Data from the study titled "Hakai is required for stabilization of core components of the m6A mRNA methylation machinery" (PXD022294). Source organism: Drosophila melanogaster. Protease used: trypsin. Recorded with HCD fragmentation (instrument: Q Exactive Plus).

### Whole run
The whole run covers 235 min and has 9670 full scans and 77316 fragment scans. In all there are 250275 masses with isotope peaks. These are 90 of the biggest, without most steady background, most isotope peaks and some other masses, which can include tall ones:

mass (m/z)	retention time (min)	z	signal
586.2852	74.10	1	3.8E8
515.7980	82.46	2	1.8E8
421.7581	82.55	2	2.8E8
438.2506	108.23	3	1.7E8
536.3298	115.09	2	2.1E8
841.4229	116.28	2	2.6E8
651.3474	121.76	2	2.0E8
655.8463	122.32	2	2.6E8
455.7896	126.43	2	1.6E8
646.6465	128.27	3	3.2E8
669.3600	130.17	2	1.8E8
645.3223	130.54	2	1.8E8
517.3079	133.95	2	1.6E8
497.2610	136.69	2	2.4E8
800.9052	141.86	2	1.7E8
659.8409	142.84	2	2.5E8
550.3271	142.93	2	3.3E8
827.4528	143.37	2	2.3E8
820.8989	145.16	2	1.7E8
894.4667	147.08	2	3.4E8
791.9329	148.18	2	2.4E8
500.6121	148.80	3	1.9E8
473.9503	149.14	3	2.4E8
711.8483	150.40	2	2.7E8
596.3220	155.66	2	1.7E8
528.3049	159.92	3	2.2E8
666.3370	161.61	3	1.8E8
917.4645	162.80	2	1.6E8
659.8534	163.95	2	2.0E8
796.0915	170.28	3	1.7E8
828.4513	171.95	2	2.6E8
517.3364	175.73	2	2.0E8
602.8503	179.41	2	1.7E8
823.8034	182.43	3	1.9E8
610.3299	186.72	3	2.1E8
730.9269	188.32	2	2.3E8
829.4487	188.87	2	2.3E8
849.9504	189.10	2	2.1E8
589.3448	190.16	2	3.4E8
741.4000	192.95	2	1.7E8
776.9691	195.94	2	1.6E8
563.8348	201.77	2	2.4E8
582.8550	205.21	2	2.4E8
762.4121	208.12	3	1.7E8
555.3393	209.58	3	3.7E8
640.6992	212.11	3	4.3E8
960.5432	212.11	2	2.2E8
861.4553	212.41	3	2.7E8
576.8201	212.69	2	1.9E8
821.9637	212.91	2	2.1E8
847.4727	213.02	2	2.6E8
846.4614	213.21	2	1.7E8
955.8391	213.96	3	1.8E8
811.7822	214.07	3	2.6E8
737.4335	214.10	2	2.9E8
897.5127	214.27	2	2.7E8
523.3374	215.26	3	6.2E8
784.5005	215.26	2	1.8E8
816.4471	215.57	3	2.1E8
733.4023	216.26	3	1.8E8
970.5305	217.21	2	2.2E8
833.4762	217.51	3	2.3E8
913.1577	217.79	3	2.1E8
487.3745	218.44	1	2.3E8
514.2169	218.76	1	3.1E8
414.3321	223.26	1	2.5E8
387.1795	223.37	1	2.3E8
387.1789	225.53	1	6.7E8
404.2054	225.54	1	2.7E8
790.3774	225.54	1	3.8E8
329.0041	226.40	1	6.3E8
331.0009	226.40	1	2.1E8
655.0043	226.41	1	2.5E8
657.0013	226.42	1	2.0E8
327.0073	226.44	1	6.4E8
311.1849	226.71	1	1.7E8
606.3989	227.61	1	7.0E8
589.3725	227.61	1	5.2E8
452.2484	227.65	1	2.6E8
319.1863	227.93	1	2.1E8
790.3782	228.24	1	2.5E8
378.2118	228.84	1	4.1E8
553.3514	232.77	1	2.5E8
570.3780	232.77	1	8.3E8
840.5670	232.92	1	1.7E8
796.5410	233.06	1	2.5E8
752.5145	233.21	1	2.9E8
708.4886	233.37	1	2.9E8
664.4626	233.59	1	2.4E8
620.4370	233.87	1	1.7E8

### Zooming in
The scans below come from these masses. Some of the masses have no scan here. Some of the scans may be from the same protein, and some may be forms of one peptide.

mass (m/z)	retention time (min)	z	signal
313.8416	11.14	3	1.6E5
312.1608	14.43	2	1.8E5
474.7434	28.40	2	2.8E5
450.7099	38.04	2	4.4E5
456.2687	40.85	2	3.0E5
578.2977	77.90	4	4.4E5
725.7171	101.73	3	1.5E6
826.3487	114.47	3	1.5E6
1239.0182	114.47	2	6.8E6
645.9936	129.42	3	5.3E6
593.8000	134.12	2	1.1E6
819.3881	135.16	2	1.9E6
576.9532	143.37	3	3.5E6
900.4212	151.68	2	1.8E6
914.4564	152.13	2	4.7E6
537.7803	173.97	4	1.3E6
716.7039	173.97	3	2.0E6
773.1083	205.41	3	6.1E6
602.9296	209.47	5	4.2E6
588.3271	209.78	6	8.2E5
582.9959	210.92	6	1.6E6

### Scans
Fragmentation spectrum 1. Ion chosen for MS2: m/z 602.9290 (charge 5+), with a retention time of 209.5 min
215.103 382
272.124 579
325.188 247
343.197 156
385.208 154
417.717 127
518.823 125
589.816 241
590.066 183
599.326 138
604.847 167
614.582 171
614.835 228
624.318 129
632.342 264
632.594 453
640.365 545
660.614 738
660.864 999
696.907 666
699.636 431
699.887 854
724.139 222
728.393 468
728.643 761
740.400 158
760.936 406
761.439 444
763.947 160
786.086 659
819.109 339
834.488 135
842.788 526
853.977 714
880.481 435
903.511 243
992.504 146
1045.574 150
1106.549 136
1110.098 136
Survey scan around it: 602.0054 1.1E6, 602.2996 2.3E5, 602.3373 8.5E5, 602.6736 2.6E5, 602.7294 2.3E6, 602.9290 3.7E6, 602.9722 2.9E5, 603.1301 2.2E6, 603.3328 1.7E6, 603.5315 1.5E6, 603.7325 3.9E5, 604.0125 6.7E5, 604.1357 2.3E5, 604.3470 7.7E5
Fragment ions:
518.823 → y9(2+)
604.847 → y11(2+) +GD
640.365 → y12(2+) +A
696.907 → y13(2+) +L
760.936 → y14(2+) +Q
853.977 → y15(2+) +W
903.511 → y16(2+) +V
1045.574 → y18(2+) +FH
1110.098 → y19(2+) +E
740.400 → y19(3+)
819.109 → y21(3+) +VH
842.788 → y22(3+) +A
880.481 → y23(3+) +L
215.103 → b2 +VD
272.124 → b3 +G
786.086 → b21(3+)
599.326 → precursor-NH3(5+)
343.197 → int(IASA)
385.208 → int(DGVL)
761.439 → y14(2+) iso1
Best hit: VDGVLAVHEFHVWQLAGDRIIASAHIR selected as M+1 (prob. 99%)
Source protein: Zinc transporter 63C, isoform F (ZnT63C, M9PEG6)

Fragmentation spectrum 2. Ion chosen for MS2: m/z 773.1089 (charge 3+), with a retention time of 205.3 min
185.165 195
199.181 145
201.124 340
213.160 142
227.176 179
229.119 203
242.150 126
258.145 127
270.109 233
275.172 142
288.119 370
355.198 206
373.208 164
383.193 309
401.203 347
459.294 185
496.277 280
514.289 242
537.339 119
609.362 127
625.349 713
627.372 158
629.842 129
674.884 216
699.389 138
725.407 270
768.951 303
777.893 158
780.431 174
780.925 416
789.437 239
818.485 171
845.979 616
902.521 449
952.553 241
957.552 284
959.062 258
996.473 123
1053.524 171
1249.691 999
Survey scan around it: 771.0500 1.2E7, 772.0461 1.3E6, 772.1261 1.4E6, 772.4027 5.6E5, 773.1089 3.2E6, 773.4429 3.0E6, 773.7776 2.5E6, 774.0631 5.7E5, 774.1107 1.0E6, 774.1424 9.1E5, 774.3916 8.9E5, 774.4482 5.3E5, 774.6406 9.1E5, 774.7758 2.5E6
Fragment ions:
275.172 → y2 +QK
459.294 → y4 +AI
1249.691 → y11
625.349 → y11(2+)
674.884 → y12(2+) +V
725.407 → y13(2+) +T
789.437 → y14(2+) +Q
845.979 → y15(2+) +L
902.521 → y16(2+) +L
959.062 → y17(2+) +I
288.119 → b3 +ESA
401.203 → b4 +L
514.289 → b5 +I
627.372 → b6 +L
258.145 → y2-NH3
780.431 → y14-H2O(2+)
780.925 → y14-NH3(2+)
270.109 → b3-H2O
383.193 → b4-H2O
496.277 → b5-H2O
609.362 → b6-H2O
373.208 → a4
199.181 → int(LI-CO)
201.124 → int(TV)
227.176 → int(LI)
242.150 → int(LQ)
Best hit: ESALILLQTVPTHIQVDAIQK (prob. 99%)
Source protein: Zinc transporter 63C, isoform F (ZnT63C, M9PEG6)

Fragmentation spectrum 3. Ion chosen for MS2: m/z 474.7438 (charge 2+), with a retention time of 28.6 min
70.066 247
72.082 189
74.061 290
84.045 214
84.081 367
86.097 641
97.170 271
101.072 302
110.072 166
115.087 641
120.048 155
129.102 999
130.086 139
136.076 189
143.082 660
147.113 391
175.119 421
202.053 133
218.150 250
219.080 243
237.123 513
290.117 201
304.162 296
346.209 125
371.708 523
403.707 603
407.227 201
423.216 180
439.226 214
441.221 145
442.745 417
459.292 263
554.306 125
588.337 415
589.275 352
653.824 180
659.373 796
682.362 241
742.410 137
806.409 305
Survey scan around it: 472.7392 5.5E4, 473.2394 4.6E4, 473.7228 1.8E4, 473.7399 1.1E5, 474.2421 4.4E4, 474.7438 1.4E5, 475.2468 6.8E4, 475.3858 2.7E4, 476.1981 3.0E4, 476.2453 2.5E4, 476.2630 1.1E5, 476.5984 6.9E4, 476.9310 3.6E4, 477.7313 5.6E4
Fragment ions:
147.113 → y1 +K
218.150 → y2 +A
346.209 → y3 +Q
459.292 → y4 +L
588.337 → y5 +E
659.373 → y6 +A
806.409 → y7 +M(ox)
403.707 → y7(2+)
439.226 → y8(2+) +A
143.082 → b2 +AA
290.117 → b3 +M(ox)
129.102 → y1-H2O
130.086 → y1-NH3
742.410 → y7-CH4SO
371.708 → y7-CH4SO(2+)
407.227 → y8-CH4SO(2+)
115.087 → a2
442.745 → precursor-CH4SO(2+)
219.080 → int(AM(ox))
84.045 → E-H2O immonium
84.081 → K-NH3 immonium
86.097 → L/I immonium
101.072 → Q immonium
Best hit: AAM(ox)AELQAK (prob. 99%)
Source protein: Protein suppressor of variegation 3-7 (Su(var)3-7, P20193)

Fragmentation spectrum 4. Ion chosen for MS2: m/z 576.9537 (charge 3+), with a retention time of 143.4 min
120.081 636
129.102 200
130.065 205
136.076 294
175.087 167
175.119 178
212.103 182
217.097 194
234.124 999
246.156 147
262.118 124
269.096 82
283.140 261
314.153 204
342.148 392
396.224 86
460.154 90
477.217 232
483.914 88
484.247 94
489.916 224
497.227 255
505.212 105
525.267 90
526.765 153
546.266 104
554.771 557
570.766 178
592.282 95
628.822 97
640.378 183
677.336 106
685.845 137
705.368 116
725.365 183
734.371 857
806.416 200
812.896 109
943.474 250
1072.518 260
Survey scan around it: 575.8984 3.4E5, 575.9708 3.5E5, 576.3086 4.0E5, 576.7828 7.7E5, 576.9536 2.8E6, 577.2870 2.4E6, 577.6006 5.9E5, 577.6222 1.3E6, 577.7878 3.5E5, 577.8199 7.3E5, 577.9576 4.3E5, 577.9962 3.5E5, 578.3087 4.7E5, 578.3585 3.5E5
Fragment ions: -
Best hit: unassigned

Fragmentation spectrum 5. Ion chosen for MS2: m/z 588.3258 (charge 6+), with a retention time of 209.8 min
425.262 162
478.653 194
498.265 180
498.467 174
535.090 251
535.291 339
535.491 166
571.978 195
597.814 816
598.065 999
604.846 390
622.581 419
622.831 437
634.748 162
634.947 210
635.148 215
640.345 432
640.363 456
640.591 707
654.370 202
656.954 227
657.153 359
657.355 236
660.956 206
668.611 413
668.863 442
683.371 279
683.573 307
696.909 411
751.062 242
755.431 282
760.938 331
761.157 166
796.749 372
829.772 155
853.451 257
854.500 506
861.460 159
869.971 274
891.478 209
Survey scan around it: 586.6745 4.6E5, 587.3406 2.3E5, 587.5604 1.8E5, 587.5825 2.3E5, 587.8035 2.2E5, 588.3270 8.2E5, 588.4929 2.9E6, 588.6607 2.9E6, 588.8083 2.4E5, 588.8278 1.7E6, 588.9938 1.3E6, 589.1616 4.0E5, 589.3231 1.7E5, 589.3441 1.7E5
Fragment ions:
425.262 → y3 +HIR
654.370 → y6 +ASA
604.846 → y11(2+)
640.363 → y12(2+) +A
696.909 → y13(2+) +L
760.938 → y14(2+) +Q
869.971 → y15(2+) +W(diox)
751.062 → y19(3+)
796.749 → y20(3+) +H
829.772 → y21(3+) +V
853.451 → y22(3+) +A
755.431 → b7
854.500 → b8 +V
861.460 → y15-NH3(2+)
Best hit: LLEKVDGVLAVHEFHVW(diox)QLAGDRIIASAHIR (prob. 40%); else another sequence or form (prob. 60%)
Source protein: Zinc transporter 63C, isoform F (ZnT63C, M9PEG6), if the peptide is right

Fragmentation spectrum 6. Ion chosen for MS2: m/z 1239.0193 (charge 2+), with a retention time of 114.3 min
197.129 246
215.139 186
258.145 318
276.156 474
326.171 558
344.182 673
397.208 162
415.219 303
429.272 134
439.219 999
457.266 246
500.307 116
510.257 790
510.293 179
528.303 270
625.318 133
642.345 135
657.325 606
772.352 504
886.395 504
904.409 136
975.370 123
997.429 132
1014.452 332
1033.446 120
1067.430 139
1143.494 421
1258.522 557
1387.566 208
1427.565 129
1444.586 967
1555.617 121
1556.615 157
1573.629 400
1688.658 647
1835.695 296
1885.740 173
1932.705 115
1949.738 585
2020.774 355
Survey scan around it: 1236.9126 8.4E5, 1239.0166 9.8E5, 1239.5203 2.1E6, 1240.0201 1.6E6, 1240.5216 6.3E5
Fragment ions:
276.156 → y2 +EK
439.219 → y3 +Y
510.257 → y4 +A
657.325 → y5 +F
772.352 → y6 +D
886.395 → y7 +N
1014.452 → y8 +Q
1143.494 → y9 +E
1258.522 → y10 +D
1387.566 → y11 +E
1444.586 → y12 +G
1573.629 → y13 +E
1688.658 → y14 +D
1835.695 → y15 +M(ox)
1949.738 → y16 +N
975.370 → y16(2+)
2020.774 → y17 +A
1067.430 → y18(2+) +L
215.139 → b2 +LT
344.182 → b3 +E
457.266 → b4 +L
528.303 → b5 +A
642.345 → b6 +N
904.409 → b8 +M(ox)D
1033.446 → b9 +E
258.145 → y2-H2O
997.429 → y8-NH3
1427.565 → y12-NH3
1555.617 → y13-H2O
1556.615 → y13-NH3
1885.740 → y16-CH4SO
1932.705 → y16-NH3
197.129 → b2-H2O
326.171 → b3-H2O
510.293 → b5-H2O
625.318 → b6-NH3
429.272 → a4
500.307 → a5
415.219 → int(TELA)
Best hit: LTELANM(ox)DEGEDEQNDFAYEK (prob. 99%)
Source protein: Zinc transporter 63C, isoform F (ZnT63C, M9PEG6)

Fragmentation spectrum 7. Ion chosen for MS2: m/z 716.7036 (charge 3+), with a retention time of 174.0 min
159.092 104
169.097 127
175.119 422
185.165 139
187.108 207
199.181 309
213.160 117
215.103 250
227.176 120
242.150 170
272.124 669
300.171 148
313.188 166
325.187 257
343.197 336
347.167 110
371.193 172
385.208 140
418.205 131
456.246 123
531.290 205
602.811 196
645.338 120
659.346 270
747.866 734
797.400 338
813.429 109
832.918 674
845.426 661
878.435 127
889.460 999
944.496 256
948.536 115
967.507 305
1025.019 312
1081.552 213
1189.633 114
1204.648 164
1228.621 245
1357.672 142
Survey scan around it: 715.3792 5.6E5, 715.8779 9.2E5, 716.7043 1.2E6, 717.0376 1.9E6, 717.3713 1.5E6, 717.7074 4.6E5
Fragment ions:
175.119 → y1 +R
347.167 → y3 +GD
418.205 → y4 +A
531.290 → y5 +L
659.346 → y6 +Q
845.426 → y7 +W
944.496 → y8 +V
1081.552 → y9 +H
1228.621 → y10 +F
1357.672 → y11 +E
747.866 → y12(2+) +H
797.400 → y13(2+) +V
832.918 → y14(2+) +A
889.460 → y15(2+) +L
967.507 → y17(2+) +GV
645.338 → y17(3+)
1025.019 → y18(2+) +D
215.103 → b2 +VD
272.124 → b3 +G
371.193 → b4 +V
602.811 → b11(2+)
187.108 → a2
343.197 → a4
185.165 → int(VL-CO)
213.160 → int(VL)
242.150 → int(QL)
313.188 → int(QLA)
385.208 → int(DGVL)
159.092 → W immonium
Best hit: VDGVLAVHEFHVWQLAGDR (prob. 99%)
Source protein: Zinc transporter 63C, isoform F (ZnT63C, M9PEG6)

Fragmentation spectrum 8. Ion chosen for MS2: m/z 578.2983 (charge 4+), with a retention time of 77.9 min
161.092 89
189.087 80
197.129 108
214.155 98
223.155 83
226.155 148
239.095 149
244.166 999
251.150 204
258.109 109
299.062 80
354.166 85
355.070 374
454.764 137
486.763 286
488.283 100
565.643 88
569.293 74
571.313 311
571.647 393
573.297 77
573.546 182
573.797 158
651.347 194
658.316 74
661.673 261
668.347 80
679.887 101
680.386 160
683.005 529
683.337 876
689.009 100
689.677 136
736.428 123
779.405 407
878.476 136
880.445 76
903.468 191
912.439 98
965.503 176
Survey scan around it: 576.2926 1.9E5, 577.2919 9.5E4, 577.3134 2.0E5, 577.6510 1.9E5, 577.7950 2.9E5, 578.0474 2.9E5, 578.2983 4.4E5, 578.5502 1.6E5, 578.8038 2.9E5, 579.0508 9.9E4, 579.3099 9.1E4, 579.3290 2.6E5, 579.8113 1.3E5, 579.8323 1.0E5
Fragment ions: -
Best hit: unknown
A peptide near this m/z would explain some peaks: TSSVQYLAER (2+, m/z 577.30): b2 189.087, y4 488.283, y5 651.347, y6 779.405, y7 878.476, y8 965.503

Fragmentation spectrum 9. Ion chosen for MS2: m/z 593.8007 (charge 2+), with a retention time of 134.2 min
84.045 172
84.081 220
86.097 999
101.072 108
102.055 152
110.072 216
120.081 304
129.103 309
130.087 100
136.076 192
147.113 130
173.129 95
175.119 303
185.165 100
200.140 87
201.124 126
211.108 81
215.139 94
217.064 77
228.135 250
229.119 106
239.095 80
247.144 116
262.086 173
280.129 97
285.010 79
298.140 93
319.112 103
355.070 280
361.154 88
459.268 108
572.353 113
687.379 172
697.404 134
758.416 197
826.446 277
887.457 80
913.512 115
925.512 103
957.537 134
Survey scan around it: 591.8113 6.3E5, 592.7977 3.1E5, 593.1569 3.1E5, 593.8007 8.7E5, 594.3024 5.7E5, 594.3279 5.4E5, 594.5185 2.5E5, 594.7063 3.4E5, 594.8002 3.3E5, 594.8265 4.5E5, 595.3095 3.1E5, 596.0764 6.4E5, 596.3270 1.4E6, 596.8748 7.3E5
Fragment ions:
175.119 → y1 +R
697.404 → y5
826.446 → y6 +E
925.512 → y7 +V
262.086 → b2 +M(ox)N
361.154 → b3 +V
84.045 → E-H2O immonium
86.097 → L/I immonium
102.055 → E immonium
120.081 → F immonium
136.076 → Y immonium
Best hit: M(ox)NVEFVYLR (prob. 99%)
Source protein: Protein suppressor of variegation 3-7 (Su(var)3-7, P20193)

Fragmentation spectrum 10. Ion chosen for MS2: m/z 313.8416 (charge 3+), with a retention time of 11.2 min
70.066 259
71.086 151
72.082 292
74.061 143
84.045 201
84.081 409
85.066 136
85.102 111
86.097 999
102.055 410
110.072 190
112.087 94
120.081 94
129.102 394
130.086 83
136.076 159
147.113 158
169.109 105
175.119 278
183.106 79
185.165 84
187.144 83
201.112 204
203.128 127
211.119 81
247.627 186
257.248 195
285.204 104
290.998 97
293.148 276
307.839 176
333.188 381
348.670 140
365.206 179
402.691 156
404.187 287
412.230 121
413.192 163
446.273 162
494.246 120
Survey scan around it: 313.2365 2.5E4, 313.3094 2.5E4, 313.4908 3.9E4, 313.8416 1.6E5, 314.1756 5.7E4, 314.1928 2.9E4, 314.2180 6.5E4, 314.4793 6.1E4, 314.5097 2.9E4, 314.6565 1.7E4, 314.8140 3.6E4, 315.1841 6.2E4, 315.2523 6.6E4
Fragment ions:
175.119 → y1 +R
333.188 → y3 +SA
446.273 → y4 +L
365.206 → b3 +ARH
183.106 → b3(2+)
494.246 → b4 +E
247.627 → b4(2+)
211.119 → b2-NH3
307.839 → precursor-H2O(3+)
84.045 → E-H2O immonium
86.097 → L/I immonium
102.055 → E immonium
110.072 → H immonium
112.087 → R-NH3 immonium
Best hit: ARHELSAR (prob. 98%)
Source protein: Protein suppressor of variegation 3-7 (Su(var)3-7, P20193)

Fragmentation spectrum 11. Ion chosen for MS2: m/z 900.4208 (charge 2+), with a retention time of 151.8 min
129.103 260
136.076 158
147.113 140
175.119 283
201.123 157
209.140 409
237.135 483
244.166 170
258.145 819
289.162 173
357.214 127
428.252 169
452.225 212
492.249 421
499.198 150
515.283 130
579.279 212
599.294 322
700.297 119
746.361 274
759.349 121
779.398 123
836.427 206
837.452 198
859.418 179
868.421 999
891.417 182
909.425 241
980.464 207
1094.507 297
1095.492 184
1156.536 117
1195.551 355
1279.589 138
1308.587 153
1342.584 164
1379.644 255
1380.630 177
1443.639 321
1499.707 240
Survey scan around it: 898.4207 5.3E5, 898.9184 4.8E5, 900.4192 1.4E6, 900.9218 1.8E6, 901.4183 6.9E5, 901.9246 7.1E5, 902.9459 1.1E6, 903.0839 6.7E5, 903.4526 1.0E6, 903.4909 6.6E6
Fragment ions:
147.113 → y1 +K
492.249 → y4 +PTM(ox)
579.279 → y5 +S
779.398 → y7 +SI
237.135 → b2 +HV
499.198 → b4 +M(ox)D
759.349 → b6 +LF
1308.587 → b11
129.103 → y1-H2O
428.252 → y4-CH4SO
515.283 → y5-CH4SO
1499.707 → y13-CH4SO
209.140 → a2
868.421 → precursor-CH4SO(2+)
891.417 → precursor-H2O(2+)
Best hit: HVM(ox)DLFFDSISPTM(ox)K (prob. 98%)
Source protein: Protein suppressor of variegation 3-7 (Su(var)3-7, P20193)
Probably mixed in: TGVVTM(ox)TNAYFFYNR (2+, m/z 900.42): y1 175.119, b3 258.145, y2 289.162, b4 357.214, y3 452.225, y4 599.294, y5 746.361, y6 909.425, y7 980.464, y8 1094.507, y9 1195.551, y10 1342.584, y11 1443.639

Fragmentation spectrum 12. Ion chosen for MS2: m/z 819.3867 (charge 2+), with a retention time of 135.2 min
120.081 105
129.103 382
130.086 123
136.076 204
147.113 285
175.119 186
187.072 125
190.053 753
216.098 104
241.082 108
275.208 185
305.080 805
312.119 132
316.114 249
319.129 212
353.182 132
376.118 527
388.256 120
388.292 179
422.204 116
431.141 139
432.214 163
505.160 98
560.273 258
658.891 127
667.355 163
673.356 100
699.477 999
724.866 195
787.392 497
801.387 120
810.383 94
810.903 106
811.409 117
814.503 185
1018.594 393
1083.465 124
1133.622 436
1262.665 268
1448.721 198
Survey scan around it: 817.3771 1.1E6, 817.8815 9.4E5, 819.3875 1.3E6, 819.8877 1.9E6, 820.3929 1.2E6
Fragment ions:
147.113 → y1 +K
275.208 → y2 +K
388.292 → y3 +L
699.477 → y6 +PTL
814.503 → y7 +D
1018.594 → y9 +GF
1133.622 → y10 +D
1262.665 → y11 +E
667.355 → y12(2+) +A
1448.721 → y13 +D
724.866 → y13(2+)
190.053 → b1 +(ac)-M(ox)
305.080 → b2 +D
376.118 → b3 +A
505.160 → b4 +E
129.103 → y1-H2O
130.086 → y1-NH3
241.082 → b2-CH4SO
312.119 → b3-CH4SO
787.392 → precursor-CH4SO(2+)
810.383 → precursor-H2O(2+)
187.072 → int(DA)
316.114 → int(DAE)
431.141 → int(DAED)
120.081 → F immonium
Best hit: (ac)-M(ox)DAEDGFDPTLLKK (prob. 99%)
Source protein: Eukaryotic translation initiation factor 2 subunit 2 (eIF2beta, P41375)

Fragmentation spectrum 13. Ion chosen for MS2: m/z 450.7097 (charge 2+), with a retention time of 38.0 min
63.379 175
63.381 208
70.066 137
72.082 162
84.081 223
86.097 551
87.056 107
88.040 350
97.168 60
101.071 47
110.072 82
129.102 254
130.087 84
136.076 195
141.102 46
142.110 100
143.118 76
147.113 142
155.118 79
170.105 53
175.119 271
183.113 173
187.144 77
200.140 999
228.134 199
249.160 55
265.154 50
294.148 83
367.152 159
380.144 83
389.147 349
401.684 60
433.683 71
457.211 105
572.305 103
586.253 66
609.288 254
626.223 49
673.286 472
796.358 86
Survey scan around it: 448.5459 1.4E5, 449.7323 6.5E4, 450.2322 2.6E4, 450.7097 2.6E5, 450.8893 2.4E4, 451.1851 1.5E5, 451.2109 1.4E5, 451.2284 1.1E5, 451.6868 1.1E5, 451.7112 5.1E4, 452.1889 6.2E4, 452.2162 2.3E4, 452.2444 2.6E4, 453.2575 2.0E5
Fragment ions:
147.113 → y1 +K
294.148 → y2 +M(ox)
457.211 → y3 +Y
586.253 → y4 +E
673.286 → y5 +S
228.134 → b2 +NL
129.102 → y1-H2O
130.087 → y1-NH3
609.288 → y5-CH4SO
87.056 → a1
200.140 → a2
380.144 → int(SEY)
84.081 → K-NH3 immonium
86.097 → L/I immonium
136.076 → Y immonium
Best hit: NLSEYM(ox)K (prob. 99%)
Source protein: Zinc transporter 63C, isoform F (ZnT63C, M9PEG6)

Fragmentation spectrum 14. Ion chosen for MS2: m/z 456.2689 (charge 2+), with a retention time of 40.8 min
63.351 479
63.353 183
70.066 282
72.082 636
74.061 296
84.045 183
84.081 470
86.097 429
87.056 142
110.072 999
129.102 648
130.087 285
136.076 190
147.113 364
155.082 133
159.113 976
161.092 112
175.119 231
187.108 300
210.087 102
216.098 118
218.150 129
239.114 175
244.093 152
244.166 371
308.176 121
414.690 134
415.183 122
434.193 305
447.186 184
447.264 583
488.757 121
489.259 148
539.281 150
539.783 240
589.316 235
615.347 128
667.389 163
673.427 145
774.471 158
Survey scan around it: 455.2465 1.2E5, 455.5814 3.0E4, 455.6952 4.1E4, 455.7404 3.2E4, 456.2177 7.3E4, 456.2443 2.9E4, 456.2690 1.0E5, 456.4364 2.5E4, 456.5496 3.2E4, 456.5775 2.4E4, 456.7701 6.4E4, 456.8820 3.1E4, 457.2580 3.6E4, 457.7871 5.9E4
Fragment ions:
147.113 → y1 +K
218.150 → y2 +A
673.427 → y7
774.471 → y8 +T
239.114 → b2 +HT
129.102 → y1-H2O
130.087 → y1-NH3
447.264 → precursor-H2O(2+)
74.061 → T immonium
84.081 → K-NH3 immonium
86.097 → L/I immonium
110.072 → H immonium
Best hit: HTLALASAK (prob. 98%)
Source protein: Protein suppressor of variegation 3-7 (Su(var)3-7, P20193)

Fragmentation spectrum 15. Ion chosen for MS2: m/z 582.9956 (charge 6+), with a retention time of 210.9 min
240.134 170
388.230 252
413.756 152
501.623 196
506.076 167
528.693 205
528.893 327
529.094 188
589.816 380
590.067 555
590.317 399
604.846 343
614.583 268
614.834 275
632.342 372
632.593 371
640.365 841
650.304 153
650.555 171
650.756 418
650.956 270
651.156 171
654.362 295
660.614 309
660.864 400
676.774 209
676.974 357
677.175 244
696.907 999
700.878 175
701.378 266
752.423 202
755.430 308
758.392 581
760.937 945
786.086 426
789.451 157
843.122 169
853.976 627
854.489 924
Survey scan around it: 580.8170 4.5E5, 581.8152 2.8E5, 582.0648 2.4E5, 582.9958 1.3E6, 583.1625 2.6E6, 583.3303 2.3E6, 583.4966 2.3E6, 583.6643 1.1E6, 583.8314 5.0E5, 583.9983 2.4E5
Fragment ions:
654.362 → y6
604.846 → y11(2+)
640.365 → y12(2+) +A
696.907 → y13(2+) +L
760.937 → y14(2+) +Q
853.976 → y15(2+) +W
786.086 → y20(3+)
755.430 → b7
752.423 → y14-NH3(2+)
Best hit: LLEKVDGVLAVHEFHVWQLAGDRIIASAHIR (prob. 90%)
Source protein: Zinc transporter 63C, isoform F (ZnT63C, M9PEG6)

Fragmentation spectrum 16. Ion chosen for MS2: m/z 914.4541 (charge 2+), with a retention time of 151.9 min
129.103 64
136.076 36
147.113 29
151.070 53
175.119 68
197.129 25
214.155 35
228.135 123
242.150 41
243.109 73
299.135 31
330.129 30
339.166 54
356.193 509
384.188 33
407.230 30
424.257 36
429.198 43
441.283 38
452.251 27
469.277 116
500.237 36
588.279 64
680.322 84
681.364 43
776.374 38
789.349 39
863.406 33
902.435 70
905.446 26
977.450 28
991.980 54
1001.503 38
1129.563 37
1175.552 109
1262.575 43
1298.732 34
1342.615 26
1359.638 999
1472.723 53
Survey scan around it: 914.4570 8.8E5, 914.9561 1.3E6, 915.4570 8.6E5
Fragment ions:
175.119 → y1 +R
776.374 → y5
863.406 → y6 +S
977.450 → y7 +N
1175.552 → y9 +PT
588.279 → y9(2+)
1262.575 → y10 +S
1359.638 → y11 +P
680.322 → y11(2+)
1472.723 → y12 +L
228.135 → b2 +LN
356.193 → b3 +Q
469.277 → b4 +L
1342.615 → y11-NH3
339.166 → b3-NH3
452.251 → b4-NH3
441.283 → a4
905.446 → precursor-H2O(2+)
214.155 → int(QL-CO)
242.150 → int(QL)
243.109 → int(NQ)
299.135 → int(NSP)
136.076 → Y immonium
Best hit: LNQLPSPTNSPYLC(nem)R (prob. 99%)
Source protein: Zinc transporter 63C, isoform F (ZnT63C, M9PEG6)

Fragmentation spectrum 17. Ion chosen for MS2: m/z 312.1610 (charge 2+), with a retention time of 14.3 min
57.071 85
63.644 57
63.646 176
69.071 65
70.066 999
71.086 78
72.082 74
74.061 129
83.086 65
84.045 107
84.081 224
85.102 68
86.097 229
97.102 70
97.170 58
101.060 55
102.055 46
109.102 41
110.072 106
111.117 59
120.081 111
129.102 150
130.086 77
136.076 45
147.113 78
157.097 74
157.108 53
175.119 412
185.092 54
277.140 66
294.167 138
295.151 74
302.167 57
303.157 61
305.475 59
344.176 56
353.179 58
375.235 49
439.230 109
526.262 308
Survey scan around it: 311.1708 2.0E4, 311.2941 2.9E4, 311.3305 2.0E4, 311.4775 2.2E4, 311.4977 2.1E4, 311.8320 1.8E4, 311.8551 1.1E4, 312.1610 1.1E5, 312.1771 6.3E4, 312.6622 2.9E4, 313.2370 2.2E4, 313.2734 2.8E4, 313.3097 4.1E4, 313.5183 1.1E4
Fragment ions: -
Best hit: no peptide assigned

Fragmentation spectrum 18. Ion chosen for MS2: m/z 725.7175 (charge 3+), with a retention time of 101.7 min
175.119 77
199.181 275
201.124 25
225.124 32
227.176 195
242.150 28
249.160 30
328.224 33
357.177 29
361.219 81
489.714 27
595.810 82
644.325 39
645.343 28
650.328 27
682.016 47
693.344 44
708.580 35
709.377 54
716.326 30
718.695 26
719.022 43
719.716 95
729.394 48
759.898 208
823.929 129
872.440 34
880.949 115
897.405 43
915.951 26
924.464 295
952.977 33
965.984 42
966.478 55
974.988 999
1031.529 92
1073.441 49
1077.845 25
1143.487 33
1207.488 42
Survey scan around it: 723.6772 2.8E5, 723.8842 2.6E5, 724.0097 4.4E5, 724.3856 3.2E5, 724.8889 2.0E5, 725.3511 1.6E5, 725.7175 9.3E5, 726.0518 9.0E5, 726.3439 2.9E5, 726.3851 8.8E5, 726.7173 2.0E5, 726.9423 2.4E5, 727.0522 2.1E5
Fragment ions:
175.119 → y1 +R
361.219 → y3 +SV
595.810 → y10(2+)
645.343 → y11(2+) +V
709.377 → y12(2+) +Q
759.898 → y13(2+) +T
823.929 → y14(2+) +Q
880.949 → y15(2+) +N
924.464 → y16(2+) +S
974.988 → y17(2+) +T
650.328 → y17(3+)
1031.529 → y18(2+) +L
227.176 → b2 +IL
328.224 → b3 +T
872.440 → y15-NH3(2+)
915.951 → y16-NH3(2+)
965.984 → y17-H2O(2+)
966.478 → y17-NH3(2+)
199.181 → a2
719.716 → precursor-H2O(3+)
201.124 → int(VT)
Best hit: ILTSNQTQVTNRLETDSVR (prob. 99%)
Source protein: Protein suppressor of variegation 3-7 (Su(var)3-7, P20193)

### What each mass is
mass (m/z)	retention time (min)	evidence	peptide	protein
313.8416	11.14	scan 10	ARHELSAR	Su(var)3-7
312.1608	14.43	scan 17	unknown	-
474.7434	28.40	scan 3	AAM(ox)AELQAK	Su(var)3-7
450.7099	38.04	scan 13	NLSEYM(ox)K	ZnT63C
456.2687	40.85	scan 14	HTLALASAK	Su(var)3-7
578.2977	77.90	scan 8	unknown	-
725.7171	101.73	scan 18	ILTSNQTQVTNRLETDSVR	Su(var)3-7
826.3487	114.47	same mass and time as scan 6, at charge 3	LTELANM(ox)DEGEDEQNDFAYEK	ZnT63C
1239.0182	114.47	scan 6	LTELANM(ox)DEGEDEQNDFAYEK	ZnT63C
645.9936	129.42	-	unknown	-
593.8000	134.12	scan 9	M(ox)NVEFVYLR	Su(var)3-7
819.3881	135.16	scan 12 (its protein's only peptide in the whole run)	(ac)-M(ox)DAEDGFDPTLLKK	eIF2beta (rests on one peptide)
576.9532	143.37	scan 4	unknown	-
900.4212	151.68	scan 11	HVM(ox)DLFFDSISPTM(ox)K	Su(var)3-7
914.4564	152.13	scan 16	LNQLPSPTNSPYLC(nem)R	ZnT63C
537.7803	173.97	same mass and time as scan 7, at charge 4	VDGVLAVHEFHVWQLAGDR	ZnT63C
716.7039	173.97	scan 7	VDGVLAVHEFHVWQLAGDR	ZnT63C
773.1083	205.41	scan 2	ESALILLQTVPTHIQVDAIQK	ZnT63C
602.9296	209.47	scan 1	VDGVLAVHEFHVWQLAGDRIIASAHIR selected as M+1	ZnT63C
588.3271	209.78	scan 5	LLEKVDGVLAVHEFHVW(diox)QLAGDRIIASAHIR (only a guess)	ZnT63C, if the peptide is right
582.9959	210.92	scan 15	LLEKVDGVLAVHEFHVWQLAGDRIIASAHIR	ZnT63C

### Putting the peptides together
- Scans 1, 2, 6, 7, 13, 15 and 16: 7 peptides of Zinc transporter 63C, isoform F (ZnT63C, M9PEG6). These scans cover residues 154-174, 254-274, 276-306, 309-315 and 384-398 of its 545 residues. Scan 5 may belong here too.
- Scans 3, 9, 10, 11, 14 and 18: 6 peptides of Protein suppressor of variegation 3-7 (Su(var)3-7, P20193). These scans cover residues 326-334, 512-520, 621-628, 805-813, 988-1002 and 1126-1144 of its 1250 residues.